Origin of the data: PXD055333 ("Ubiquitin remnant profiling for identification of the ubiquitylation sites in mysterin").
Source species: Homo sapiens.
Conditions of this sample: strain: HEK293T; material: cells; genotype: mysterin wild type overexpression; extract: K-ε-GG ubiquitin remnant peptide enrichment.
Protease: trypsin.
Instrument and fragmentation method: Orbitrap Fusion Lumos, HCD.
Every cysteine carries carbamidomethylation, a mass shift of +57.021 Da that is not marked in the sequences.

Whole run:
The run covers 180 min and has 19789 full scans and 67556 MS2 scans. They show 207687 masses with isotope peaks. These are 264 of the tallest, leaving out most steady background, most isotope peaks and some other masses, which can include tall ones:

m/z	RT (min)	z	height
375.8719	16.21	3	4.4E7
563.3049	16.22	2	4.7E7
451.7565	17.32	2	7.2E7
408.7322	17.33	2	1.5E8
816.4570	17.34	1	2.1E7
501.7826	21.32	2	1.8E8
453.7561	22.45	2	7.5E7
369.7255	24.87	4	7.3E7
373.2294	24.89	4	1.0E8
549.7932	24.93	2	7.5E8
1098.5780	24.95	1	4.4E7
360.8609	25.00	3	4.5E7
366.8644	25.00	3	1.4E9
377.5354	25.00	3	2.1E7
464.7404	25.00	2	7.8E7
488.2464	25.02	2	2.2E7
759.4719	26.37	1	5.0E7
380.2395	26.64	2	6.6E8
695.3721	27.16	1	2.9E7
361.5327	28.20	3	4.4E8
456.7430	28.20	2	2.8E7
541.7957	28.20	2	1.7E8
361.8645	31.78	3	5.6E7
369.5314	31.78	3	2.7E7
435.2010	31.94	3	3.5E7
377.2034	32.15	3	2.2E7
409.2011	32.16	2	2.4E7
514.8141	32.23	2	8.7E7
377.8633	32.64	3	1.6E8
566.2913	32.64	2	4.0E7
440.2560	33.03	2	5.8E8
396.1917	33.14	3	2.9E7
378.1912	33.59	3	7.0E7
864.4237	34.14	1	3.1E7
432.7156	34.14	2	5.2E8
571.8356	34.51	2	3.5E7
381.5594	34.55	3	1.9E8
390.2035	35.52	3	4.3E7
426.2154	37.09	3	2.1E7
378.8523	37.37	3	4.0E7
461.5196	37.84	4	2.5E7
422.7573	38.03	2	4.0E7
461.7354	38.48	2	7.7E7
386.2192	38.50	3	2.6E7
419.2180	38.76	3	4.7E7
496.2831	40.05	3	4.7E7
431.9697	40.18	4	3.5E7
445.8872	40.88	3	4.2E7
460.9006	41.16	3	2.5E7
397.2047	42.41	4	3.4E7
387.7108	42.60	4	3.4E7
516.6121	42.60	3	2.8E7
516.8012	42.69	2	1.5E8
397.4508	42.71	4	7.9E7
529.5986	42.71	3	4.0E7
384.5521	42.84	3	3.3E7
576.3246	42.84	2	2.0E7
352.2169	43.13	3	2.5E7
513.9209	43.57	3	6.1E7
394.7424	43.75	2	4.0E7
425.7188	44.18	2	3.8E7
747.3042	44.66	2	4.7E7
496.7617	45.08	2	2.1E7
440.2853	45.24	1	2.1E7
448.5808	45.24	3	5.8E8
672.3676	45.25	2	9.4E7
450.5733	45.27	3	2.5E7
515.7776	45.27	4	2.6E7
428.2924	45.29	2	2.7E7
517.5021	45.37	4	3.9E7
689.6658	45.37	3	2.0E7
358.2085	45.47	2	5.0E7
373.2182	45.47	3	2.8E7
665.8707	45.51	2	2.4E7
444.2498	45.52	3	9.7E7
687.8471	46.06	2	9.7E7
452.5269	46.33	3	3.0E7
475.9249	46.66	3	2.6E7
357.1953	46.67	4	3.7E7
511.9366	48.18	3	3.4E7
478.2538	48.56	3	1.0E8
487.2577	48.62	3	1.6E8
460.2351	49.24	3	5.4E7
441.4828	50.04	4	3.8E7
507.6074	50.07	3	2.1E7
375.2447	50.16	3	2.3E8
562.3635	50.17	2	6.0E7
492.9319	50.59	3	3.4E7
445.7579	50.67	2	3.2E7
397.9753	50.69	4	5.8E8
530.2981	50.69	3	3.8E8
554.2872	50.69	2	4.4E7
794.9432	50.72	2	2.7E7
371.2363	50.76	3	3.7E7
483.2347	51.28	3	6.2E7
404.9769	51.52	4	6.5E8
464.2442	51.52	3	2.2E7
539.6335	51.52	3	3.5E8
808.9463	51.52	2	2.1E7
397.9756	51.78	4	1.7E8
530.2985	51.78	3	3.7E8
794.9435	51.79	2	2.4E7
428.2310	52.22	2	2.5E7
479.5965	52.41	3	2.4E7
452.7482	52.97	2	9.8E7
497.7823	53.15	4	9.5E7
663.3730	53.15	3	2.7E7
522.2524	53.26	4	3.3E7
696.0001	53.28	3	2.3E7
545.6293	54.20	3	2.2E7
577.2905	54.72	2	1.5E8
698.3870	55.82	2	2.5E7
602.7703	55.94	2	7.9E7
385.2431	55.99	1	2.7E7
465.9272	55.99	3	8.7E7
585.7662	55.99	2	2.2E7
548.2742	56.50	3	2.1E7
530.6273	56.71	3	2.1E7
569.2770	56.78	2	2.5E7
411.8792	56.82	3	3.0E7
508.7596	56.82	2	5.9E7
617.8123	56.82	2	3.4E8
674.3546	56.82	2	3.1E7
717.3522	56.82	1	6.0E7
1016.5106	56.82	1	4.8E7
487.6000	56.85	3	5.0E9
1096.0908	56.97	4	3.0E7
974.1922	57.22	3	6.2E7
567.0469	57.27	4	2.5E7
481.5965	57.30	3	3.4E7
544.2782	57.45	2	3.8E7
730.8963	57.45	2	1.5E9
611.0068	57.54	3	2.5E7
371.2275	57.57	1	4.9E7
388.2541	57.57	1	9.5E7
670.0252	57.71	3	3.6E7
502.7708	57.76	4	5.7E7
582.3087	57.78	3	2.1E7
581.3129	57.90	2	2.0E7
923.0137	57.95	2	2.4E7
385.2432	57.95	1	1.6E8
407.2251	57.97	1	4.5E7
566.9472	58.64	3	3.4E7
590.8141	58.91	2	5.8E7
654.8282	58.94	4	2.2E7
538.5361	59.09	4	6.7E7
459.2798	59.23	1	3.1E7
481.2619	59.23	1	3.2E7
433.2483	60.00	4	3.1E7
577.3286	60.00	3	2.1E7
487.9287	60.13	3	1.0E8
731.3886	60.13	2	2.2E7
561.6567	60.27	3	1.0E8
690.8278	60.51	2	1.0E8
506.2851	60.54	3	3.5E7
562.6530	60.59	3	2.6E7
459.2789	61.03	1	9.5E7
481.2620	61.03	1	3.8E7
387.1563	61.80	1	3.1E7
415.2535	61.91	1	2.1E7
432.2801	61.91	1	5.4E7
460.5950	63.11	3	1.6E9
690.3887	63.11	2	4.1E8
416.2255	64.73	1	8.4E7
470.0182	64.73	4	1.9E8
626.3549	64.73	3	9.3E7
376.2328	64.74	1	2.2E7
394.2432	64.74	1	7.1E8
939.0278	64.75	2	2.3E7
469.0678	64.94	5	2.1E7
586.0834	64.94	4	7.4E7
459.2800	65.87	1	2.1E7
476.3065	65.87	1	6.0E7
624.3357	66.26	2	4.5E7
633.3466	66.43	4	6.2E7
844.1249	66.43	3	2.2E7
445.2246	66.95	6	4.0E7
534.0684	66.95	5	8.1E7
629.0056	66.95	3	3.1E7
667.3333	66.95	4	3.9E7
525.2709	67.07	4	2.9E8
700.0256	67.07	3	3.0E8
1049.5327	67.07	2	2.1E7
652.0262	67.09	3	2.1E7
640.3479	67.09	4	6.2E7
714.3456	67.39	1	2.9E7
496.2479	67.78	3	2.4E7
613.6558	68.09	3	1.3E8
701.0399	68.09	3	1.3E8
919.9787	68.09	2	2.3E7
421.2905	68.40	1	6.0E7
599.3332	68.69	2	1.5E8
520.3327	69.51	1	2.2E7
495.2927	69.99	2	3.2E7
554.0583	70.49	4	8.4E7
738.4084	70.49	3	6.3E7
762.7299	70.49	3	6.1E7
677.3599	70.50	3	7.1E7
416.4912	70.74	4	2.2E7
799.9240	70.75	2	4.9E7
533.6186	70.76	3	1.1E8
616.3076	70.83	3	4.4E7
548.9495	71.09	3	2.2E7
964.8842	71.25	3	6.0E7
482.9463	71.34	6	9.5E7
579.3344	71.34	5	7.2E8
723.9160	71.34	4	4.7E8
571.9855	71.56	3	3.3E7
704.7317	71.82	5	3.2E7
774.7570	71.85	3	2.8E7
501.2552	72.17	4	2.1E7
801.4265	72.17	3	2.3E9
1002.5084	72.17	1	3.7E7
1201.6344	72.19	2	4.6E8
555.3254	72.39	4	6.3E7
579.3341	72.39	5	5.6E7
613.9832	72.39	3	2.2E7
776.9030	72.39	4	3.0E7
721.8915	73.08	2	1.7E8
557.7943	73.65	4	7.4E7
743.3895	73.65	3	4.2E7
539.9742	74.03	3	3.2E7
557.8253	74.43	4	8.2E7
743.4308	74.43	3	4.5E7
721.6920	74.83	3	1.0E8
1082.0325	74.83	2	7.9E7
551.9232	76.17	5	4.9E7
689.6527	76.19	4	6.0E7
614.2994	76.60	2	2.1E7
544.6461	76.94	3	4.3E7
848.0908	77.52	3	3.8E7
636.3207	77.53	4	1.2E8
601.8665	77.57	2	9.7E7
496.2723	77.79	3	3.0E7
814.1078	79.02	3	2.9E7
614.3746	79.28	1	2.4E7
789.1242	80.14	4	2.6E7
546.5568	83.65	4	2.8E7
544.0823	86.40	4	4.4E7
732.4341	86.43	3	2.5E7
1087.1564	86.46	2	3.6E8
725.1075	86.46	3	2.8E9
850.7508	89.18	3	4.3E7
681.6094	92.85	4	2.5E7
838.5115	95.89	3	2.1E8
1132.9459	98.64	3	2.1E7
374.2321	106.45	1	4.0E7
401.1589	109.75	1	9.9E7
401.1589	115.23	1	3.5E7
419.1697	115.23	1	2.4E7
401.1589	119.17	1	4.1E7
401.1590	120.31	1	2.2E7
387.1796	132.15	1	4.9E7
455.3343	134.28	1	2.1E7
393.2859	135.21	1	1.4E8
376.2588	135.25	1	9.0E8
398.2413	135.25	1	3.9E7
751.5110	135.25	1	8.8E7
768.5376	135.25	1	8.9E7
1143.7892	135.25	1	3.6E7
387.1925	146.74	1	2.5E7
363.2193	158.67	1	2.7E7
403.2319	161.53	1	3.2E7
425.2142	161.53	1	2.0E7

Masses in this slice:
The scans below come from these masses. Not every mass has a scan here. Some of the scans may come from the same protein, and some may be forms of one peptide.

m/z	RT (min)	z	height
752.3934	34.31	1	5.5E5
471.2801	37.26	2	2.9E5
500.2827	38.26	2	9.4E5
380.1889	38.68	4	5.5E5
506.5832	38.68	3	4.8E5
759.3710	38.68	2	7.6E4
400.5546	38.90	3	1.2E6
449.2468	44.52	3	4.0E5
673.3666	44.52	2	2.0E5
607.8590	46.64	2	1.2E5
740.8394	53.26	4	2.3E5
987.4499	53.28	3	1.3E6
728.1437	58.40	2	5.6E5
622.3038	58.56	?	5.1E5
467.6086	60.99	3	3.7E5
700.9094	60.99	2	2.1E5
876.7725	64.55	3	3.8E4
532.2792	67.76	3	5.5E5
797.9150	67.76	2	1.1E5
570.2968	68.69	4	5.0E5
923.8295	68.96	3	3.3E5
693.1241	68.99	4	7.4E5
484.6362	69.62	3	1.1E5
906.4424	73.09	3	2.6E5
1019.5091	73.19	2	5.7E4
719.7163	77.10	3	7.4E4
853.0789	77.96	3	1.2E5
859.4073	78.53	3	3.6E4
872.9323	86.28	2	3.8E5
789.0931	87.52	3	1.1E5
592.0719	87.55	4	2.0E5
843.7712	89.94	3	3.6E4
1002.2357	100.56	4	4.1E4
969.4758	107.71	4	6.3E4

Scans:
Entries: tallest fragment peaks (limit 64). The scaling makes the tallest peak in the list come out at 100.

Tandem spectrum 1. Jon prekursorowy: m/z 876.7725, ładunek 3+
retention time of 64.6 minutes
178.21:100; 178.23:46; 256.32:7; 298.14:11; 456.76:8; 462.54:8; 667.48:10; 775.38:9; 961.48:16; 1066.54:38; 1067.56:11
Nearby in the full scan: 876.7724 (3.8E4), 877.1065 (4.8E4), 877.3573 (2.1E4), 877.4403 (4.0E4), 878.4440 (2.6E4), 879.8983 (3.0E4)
Peptide call: (pyro)-QSVAQPLGPENLHGEQK(gg)IEAETR, probability 60%
Assigned peaks:
ion	m/z
b3	298.14
y16 2+	961.48
y18 2+	1066.54

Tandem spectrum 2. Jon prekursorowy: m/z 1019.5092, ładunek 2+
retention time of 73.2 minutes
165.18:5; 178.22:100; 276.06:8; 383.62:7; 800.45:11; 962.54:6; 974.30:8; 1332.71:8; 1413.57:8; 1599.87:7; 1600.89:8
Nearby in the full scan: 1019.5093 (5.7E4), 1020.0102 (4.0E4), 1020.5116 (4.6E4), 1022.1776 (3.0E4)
Peptide call: DCYPAVQK(gg)TTLVIMER, probability 90%
Assigned peaks:
ion	m/z
b2	276.06
y13 2+	800.45
y8	962.54
y10	1332.71
y13	1599.87

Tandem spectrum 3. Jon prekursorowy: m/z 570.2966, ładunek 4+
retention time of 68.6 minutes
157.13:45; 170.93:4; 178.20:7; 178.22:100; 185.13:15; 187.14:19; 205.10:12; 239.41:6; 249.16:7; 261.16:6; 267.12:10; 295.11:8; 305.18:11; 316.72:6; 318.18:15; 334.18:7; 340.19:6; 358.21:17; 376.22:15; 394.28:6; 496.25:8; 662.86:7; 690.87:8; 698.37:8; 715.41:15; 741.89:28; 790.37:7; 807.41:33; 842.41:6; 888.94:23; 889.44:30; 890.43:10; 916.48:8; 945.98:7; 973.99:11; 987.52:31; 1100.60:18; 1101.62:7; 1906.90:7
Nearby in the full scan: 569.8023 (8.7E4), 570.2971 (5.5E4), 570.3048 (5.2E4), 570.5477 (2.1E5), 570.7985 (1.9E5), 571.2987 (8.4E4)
Peptide call: ALFGLYMSASHIASNPK(gg)ASAK, probability 99%
Assigned peaks:
ion	m/z
a2	157.13
b2	185.13
int. FG	205.10
int. YM-CO	267.12
int. YM	295.11
y3	305.18
int. LFG	318.18
int. GLY	334.18
y6 2+	358.21
y4	376.22
y12 2+	662.86
y13 2+	698.37
y6	715.41
y14 2+	741.89
y15 2+	807.41
y16 2+	888.94
y16 2+ 13C	889.44
y8	916.48
y18 2+	973.99
y9	987.52
y10	1100.60

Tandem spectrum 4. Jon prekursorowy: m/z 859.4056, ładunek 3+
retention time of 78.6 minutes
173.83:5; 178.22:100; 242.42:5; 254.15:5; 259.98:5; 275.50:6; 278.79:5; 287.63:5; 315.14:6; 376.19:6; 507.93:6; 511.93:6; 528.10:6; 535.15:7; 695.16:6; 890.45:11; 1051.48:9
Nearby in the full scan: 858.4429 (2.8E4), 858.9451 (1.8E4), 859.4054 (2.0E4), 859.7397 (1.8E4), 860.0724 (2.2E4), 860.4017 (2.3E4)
Peptide call: FIDVPTLCEM(ox)LSYTPSSSK(gg)DR, probability 60%
Assigned peaks:
ion	m/z
b3	376.19
y7	890.45
y17 2+	1051.48

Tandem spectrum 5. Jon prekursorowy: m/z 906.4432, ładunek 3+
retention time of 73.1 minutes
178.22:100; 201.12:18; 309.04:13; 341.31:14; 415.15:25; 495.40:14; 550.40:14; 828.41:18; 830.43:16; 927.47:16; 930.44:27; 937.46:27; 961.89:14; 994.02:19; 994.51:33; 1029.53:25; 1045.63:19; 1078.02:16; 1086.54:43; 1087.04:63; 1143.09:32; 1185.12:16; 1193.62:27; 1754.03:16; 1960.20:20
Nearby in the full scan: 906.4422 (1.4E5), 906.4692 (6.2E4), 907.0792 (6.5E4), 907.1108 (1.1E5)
Peptide call: DDTTLNALNTLHESGYDAGK(gg)ALQR, probability 90%
Assigned peaks:
ion	m/z
b4-H2O	415.15
y16 2+	937.46
y17 2+	994.02
y17 2+ 13C	994.51
y18 2+	1029.53
y19-NH3 2+	1078.02
y19 2+	1086.54
y19 2+ 13C	1087.04
y20 2+	1143.09
y21-NH3 2+	1185.12
y21 2+	1193.62

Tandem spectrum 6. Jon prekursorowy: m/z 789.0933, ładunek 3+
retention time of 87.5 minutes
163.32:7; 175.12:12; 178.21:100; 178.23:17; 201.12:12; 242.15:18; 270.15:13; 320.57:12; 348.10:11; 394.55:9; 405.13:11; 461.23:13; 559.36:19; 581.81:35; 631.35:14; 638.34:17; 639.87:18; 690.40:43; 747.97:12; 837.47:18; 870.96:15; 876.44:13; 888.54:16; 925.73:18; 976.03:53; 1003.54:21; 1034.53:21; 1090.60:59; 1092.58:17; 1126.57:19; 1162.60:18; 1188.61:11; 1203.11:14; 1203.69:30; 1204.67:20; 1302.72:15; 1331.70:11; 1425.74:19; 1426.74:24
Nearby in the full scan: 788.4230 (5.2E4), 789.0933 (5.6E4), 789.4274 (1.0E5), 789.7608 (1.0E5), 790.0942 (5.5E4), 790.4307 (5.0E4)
Peptide call: K(gg)VQHQDALQISDVVMASLLR, probability 90%
Assigned peaks:
ion	m/z
y1	175.12
b7 2+	461.23
y5	559.36
b9 2+	581.81
b10 2+	638.34
y6	690.40
y16-H2O 2+	870.96
y8	888.54
y9	1003.54
b8	1034.53
y10	1090.60
b9	1162.60
y11	1203.69

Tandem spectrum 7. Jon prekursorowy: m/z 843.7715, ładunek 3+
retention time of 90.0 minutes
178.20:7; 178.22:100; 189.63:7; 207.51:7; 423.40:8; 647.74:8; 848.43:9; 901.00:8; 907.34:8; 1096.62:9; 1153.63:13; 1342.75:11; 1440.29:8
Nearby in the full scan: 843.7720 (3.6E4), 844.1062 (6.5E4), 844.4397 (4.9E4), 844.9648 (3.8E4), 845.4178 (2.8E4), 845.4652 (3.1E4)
Peptide call: TANEGGSLLYEQLGYK(gg)AFGLVGK, probability 45%; TANEGGSLLYEQLGYKAFGLVGK(gg), probability 10%
Positional isomers that this scan does not fully resolve.
Assigned peaks for the first candidate:
ion	m/z
y9	1096.62
y10	1153.63

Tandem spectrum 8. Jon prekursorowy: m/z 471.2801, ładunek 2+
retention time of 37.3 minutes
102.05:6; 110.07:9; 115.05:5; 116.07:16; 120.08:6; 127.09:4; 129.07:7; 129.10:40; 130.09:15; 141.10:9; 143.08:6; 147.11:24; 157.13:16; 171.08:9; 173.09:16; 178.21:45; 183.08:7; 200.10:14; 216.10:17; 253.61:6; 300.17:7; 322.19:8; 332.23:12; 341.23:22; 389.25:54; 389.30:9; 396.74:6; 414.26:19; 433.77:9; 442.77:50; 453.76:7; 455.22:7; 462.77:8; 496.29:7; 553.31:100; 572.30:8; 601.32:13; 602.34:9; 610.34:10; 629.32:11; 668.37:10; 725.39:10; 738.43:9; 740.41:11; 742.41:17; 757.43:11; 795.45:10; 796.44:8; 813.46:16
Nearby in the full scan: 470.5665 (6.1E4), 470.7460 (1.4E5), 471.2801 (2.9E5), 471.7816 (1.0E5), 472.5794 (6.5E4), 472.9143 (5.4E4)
Peptide call: ALRPDK(gg)K, probability 20%; ALRDPK(gg)K, probability 10%
Two adjacent residues could be the other way round.
Assigned peaks for the first candidate:
ion	m/z
y1-H2O	129.10
y1-NH3	130.09
y1	147.11
a2	157.13
b3	341.23
y2	389.25
int. PDK(gg)	455.22
b5	553.31
y4	601.32
y5-NH3	740.41
y5	757.43
b6	795.45

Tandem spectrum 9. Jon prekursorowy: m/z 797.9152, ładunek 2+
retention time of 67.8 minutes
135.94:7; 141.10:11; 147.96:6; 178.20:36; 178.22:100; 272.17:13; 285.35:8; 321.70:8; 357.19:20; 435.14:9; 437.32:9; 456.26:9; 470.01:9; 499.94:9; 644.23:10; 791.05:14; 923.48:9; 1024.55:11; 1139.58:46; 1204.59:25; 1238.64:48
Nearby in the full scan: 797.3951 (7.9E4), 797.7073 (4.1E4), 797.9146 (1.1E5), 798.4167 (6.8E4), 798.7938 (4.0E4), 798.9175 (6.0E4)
Peptide call: NK(gg)VDTYVEFPLR, probability 90%
Assigned peaks:
ion	m/z
b2	357.19
b3	456.26
y8	1024.55
y9	1139.58
y10	1238.64

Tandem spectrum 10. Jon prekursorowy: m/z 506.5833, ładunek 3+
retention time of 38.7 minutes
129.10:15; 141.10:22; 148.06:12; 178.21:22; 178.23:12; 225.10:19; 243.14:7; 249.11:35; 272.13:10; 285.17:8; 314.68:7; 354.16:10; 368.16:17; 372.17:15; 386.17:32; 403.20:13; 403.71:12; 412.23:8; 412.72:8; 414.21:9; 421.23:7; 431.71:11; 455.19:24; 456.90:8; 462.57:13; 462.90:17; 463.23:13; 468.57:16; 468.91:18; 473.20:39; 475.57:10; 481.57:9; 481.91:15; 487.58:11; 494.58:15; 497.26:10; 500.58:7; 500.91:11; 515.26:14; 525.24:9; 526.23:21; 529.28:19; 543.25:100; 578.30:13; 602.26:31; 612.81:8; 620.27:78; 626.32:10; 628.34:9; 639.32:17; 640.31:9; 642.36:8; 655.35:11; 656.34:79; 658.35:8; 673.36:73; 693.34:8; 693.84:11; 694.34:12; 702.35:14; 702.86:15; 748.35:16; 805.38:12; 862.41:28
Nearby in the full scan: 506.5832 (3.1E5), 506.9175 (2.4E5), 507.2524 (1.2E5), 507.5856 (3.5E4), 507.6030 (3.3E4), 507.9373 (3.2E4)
Peptide call: QREEIK(gg)FSHTE, probability 99%
Assigned peaks:
ion	m/z
y1	148.06
int. SH	225.10
y2	249.11
b4 2+	272.13
b2	285.17
int. FSH-H2O	354.16
y3-H2O	368.16
int. FSH	372.17
y3	386.17
b3	414.21
y6 2+	431.71
y4-H2O	455.19
y4	473.20
precursor-H2O 3+	500.58
precursor-NH3 3+	500.91
a4	515.26
b4-H2O	525.24
b4-NH3	526.23
b4	543.25
y5-H2O	602.26
y5	620.27
b9-H2O 2+	626.32
a5	628.34
b5-NH3	639.32
b5	656.34
y6	862.41

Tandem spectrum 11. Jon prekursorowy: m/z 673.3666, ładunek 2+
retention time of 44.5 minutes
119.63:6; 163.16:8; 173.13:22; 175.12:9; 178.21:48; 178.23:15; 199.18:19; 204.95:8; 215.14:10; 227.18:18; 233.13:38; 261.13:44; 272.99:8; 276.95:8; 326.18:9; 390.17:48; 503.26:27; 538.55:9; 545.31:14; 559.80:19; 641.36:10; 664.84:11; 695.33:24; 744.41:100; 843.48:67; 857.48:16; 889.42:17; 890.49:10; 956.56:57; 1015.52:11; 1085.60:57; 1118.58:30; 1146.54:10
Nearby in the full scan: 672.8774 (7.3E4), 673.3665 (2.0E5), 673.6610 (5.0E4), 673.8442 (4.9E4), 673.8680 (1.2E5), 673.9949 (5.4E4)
Peptide call: M(ox)LELVAQK(gg)QR, probability 99%
Assigned peaks:
ion	m/z
y1	175.12
a2	233.13
b2	261.13
b3	390.17
b4	503.26
y3	545.31
precursor-CH4SO 2+	641.36
y5	744.41
y6	843.48
y7	956.56
y8	1085.60

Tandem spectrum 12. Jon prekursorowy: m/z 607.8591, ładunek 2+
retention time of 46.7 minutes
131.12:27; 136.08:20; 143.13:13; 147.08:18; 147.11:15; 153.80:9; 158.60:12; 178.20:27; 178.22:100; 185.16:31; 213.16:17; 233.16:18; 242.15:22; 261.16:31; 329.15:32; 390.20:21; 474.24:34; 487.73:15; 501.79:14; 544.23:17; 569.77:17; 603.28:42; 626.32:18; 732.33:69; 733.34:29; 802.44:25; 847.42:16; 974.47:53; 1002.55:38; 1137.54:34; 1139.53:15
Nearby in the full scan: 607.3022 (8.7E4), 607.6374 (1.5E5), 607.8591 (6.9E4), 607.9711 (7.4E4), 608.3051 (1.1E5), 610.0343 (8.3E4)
Peptide call: none found

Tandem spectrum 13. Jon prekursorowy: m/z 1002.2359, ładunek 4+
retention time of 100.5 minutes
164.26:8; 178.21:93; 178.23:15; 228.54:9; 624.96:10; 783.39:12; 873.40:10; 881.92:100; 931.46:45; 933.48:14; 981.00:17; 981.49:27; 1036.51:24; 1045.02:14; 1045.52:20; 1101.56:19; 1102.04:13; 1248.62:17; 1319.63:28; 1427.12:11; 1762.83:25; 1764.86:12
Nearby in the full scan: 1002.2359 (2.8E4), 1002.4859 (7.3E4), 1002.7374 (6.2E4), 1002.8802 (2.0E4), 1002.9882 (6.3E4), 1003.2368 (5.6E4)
Peptide call: TAVDCAEQNSK(gg)IMELLQVVPSCVASLDDVAETDRK, probability 60%
Assigned peaks:
ion	m/z
y16-NH3 2+	873.40
y16 2+	881.92
y17 2+	931.46
y8	933.48
y18 2+	981.00
y18 2+ 13C	981.49
y19-NH3 2+	1036.51
y19 2+	1045.02
y19 2+ 13C	1045.52
y20 2+	1101.56
y11	1248.62
y12	1319.63
y16	1762.83

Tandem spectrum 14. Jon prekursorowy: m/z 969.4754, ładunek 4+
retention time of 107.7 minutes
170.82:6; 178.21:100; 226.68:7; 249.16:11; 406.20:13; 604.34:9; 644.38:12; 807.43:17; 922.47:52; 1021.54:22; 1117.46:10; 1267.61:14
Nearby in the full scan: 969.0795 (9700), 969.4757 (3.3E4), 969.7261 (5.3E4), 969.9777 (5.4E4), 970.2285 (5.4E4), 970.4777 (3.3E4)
Peptide call: YLEVVLNTLQQASQAQVDK(gg)SDYDMVDYLNELR, probability 60%
Assigned peaks:
ion	m/z
a2	249.16
b3	406.20
b5	604.34
y5	644.38
y6	807.43
y7	922.47
y8	1021.54
y10	1267.61

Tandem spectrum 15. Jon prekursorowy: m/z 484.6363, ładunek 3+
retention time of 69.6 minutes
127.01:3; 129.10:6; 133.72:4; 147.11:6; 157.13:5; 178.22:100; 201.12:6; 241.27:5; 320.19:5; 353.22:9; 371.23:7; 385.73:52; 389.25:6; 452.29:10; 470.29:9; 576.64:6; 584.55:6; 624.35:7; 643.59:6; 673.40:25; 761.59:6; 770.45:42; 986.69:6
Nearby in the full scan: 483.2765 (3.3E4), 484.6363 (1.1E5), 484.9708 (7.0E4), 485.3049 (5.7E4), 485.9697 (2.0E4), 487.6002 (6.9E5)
Peptide call: LGLSLVVPGGGIK(gg)K, probability 90%
Assigned peaks:
ion	m/z
y1-H2O	129.10
y1	147.11
int. LS	201.12
b4-H2O	353.22
b4	371.23
y7 2+	385.73
y2	389.25
int. PGGGIK(gg)	624.35
y6	673.40
y7	770.45

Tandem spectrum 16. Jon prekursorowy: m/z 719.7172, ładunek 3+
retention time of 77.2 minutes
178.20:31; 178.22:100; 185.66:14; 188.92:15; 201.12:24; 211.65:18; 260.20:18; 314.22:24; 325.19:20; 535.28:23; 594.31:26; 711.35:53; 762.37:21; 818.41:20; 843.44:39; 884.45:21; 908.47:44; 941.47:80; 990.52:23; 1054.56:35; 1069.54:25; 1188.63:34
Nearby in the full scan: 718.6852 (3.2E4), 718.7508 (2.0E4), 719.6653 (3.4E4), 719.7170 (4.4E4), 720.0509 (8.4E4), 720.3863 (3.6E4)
Peptide call: K(gg)VPEFQFLIGDEAATHLK, probability 90%
Assigned peaks:
ion	m/z
y2	260.20
a2	314.22
b2-NH3	325.19
b6	843.44
y8	884.45
y16 2+	908.47
y9	941.47
y10	1054.56

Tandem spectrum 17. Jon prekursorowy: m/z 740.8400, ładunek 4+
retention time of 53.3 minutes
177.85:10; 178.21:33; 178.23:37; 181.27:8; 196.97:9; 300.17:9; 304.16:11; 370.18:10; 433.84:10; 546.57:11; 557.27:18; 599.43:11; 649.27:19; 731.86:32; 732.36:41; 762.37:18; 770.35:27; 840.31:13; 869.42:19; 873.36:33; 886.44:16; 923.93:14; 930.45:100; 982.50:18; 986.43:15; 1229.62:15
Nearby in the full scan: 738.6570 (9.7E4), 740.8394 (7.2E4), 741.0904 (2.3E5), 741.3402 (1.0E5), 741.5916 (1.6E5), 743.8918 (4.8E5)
Peptide call: EPTSSEQGGLEGSGSAAGEGK(gg)PALSEEER, probability 90%
Assigned peaks:
ion	m/z
y2	304.16
y5	649.27
y6	762.37
b9	873.36
y8	930.45
b10	986.43
y10	1229.62

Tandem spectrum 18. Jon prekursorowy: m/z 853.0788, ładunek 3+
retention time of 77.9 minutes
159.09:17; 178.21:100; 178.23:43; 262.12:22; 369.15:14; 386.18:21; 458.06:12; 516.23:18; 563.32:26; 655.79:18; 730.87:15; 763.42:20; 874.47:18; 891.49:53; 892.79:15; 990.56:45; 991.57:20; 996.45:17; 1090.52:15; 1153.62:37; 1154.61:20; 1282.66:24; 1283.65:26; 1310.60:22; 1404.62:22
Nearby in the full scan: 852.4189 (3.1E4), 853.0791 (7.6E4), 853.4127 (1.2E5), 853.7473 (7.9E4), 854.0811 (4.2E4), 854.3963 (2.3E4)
Peptide call: QAWFIENEEQEYVQTVK(gg)SSK, probability 85%
Assigned peaks:
ion	m/z
imm W	159.09
b3-NH3	369.15
b3	386.18
b4-NH3	516.23
y4	563.32
y6	763.42
y7-NH3	874.47
y7	891.49
y8	990.56
y9	1153.62
y10	1282.66
y10 13C	1283.65
b11	1404.62

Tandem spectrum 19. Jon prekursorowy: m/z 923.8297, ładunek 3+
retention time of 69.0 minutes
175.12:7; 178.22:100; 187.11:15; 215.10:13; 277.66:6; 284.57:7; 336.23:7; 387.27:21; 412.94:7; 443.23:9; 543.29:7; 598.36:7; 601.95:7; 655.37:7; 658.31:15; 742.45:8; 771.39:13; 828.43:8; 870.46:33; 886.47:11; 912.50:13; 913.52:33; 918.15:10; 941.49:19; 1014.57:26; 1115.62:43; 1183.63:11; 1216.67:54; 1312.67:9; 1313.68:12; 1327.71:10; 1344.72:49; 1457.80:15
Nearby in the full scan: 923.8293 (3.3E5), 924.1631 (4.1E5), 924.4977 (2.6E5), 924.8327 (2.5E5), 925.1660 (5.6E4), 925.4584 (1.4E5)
Peptide call: DVEKGELVAK(gg)EIQTTTGNQQVLVR, probability 99%
Assigned peaks:
ion	m/z
y1	175.12
a2	187.11
b2	215.10
y3	387.27
int. AK(gg)E	443.23
b6	658.31
y6	742.45
b7	771.39
b8	870.46
y8	913.52
precursor-NH3 3+	918.15
b9	941.49
y9	1014.57
y10	1115.62
b10	1183.63
y11	1216.67
b11	1312.67
b11 13C	1313.68
y23 2+	1327.71
y12	1344.72
y13	1457.80

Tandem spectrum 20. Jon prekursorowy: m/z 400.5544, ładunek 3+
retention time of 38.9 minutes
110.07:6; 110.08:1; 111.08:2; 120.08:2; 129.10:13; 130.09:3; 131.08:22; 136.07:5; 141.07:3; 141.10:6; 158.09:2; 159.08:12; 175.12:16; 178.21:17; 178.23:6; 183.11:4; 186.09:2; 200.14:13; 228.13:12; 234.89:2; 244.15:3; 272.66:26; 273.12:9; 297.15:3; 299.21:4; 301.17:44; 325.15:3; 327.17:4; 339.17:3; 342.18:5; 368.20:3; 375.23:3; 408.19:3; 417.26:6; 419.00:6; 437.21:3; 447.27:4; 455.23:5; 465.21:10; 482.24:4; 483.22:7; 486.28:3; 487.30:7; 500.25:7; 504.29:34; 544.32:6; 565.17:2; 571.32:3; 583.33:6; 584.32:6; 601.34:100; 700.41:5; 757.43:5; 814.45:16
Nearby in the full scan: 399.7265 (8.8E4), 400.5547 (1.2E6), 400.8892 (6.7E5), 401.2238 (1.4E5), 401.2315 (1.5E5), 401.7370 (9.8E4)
Peptide call: none found

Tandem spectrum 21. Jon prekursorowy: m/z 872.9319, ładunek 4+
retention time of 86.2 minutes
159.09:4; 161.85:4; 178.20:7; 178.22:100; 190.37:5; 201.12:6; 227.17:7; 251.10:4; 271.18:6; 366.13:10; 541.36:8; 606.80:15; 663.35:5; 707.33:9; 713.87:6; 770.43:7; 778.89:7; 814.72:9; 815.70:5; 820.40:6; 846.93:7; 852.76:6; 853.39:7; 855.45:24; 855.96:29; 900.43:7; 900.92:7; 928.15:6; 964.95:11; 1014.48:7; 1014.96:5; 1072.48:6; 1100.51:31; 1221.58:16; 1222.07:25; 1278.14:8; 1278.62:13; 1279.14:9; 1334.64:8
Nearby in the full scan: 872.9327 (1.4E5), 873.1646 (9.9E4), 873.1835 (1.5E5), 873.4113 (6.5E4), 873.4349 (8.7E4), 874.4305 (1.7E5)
Peptide call: YSDIDIILLK(gg)GDVEEDETIPDSEQDIRPR via the M+1 peak, probability 99%
Assigned peaks:
ion	m/z
b2	251.10
y4 2+	271.18
b3	366.13
y4	541.36
y10 2+	606.80
y11 2+	663.35
b6	707.33
y12 2+	713.87
y20 3+	814.72
b7	820.40
y15 2+	900.43
y16 2+	964.95
y17 2+	1014.48
y19 2+	1100.51
y20 2+	1221.58
y21 2+	1278.14
y22 2+	1334.64

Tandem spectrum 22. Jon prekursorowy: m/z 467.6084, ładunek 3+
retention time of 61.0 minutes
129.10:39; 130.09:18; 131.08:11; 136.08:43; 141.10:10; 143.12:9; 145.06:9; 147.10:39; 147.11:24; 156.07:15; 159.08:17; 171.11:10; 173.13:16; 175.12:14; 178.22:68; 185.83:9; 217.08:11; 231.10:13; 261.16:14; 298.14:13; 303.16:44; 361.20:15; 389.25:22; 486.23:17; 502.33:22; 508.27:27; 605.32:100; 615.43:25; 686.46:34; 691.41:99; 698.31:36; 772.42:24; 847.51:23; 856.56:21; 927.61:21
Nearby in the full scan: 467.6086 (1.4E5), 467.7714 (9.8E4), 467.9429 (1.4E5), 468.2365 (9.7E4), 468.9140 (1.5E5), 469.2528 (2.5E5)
Peptide call: GTDTVAGLALIK(gg)K, probability 98%
Assigned peaks:
ion	m/z
y1-H2O	129.10
y1-NH3	130.09
a2	131.08
y1	147.11
b2	159.08
y2	389.25
y3	502.33
y4	615.43
y5	686.46
y7	856.56
y8	927.61

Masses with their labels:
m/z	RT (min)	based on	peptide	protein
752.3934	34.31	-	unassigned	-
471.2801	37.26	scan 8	ALRPDK(gg)K (only a guess)	-
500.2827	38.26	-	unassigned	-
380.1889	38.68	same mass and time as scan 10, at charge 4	QREEIK(gg)FSHTE	MFSD1
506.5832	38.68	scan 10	QREEIK(gg)FSHTE	MFSD1
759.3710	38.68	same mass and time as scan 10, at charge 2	QREEIK(gg)FSHTE	MFSD1
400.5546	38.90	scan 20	unassigned	-
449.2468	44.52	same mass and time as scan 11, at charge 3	M(ox)LELVAQK(gg)QR	UBXN1
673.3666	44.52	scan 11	M(ox)LELVAQK(gg)QR	UBXN1
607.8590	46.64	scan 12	unassigned	-
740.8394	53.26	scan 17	EPTSSEQGGLEGSGSAAGEGK(gg)PALSEEER	UBXN1
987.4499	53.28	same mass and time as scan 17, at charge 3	EPTSSEQGGLEGSGSAAGEGK(gg)PALSEEER	UBXN1
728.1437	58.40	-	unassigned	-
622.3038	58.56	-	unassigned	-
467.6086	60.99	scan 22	GTDTVAGLALIK(gg)K	NAMPT
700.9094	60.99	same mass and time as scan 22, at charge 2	GTDTVAGLALIK(gg)K	NAMPT
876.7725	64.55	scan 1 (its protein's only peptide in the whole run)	(pyro)-QSVAQPLGPENLHGEQK(gg)IEAETR (uncertain)	USP20, if the peptide is right (rests on one peptide)
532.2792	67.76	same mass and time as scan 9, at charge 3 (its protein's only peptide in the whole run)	NK(gg)VDTYVEFPLR	USP3 (rests on one peptide)
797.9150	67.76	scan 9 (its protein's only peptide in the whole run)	NK(gg)VDTYVEFPLR	USP3 (rests on one peptide)
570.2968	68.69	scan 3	ALFGLYMSASHIASNPK(gg)ASAK	EMC2
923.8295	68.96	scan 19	DVEKGELVAK(gg)EIQTTTGNQQVLVR	RDH11
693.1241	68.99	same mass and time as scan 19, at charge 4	DVEKGELVAK(gg)EIQTTTGNQQVLVR	RDH11
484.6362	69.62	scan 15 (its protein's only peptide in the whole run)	LGLSLVVPGGGIK(gg)K	NAPG (rests on one peptide)
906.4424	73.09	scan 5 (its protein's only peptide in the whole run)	DDTTLNALNTLHESGYDAGK(gg)ALQR	RERE (rests on one peptide)
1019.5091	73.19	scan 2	DCYPAVQK(gg)TTLVIMER	KPNB1
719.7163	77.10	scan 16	K(gg)VPEFQFLIGDEAATHLK	MPI
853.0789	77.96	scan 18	QAWFIENEEQEYVQTVK(gg)SSK	ANXA1
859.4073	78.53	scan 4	FIDVPTLCEM(ox)LSYTPSSSK(gg)DR (uncertain)	MPI, if the peptide is right
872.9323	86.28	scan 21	YSDIDIILLK(gg)GDVEEDETIPDSEQDIRPR via the M+1 peak	TNPO1
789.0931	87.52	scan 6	K(gg)VQHQDALQISDVVMASLLR	KPNB1
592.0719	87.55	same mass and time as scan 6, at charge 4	K(gg)VQHQDALQISDVVMASLLR	KPNB1
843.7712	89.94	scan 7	TANEGGSLLYEQLGYK(gg)AFGLVGK (only a guess)	SLC38A2, if the peptide is right
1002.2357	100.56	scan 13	TAVDCAEQNSK(gg)IMELLQVVPSCVASLDDVAETDRK (uncertain)	ANKRD27, if the peptide is right
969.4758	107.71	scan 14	YLEVVLNTLQQASQAQVDK(gg)SDYDMVDYLNELR (uncertain)	KPNB1, if the peptide is right

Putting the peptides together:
- Scans 2 and 6: 2 peptides of Importin subunit beta-1 (KPNB1, Q14974). These scans cover residues 542-557 and 594-613 of its 876 residues. Scan 14 may belong here too.
- Scans 11 and 17: 2 peptides of UBX domain-containing protein 1 (UBXN1, Q04323). These scans cover residues 63-91 and 98-107 of its 297 residues.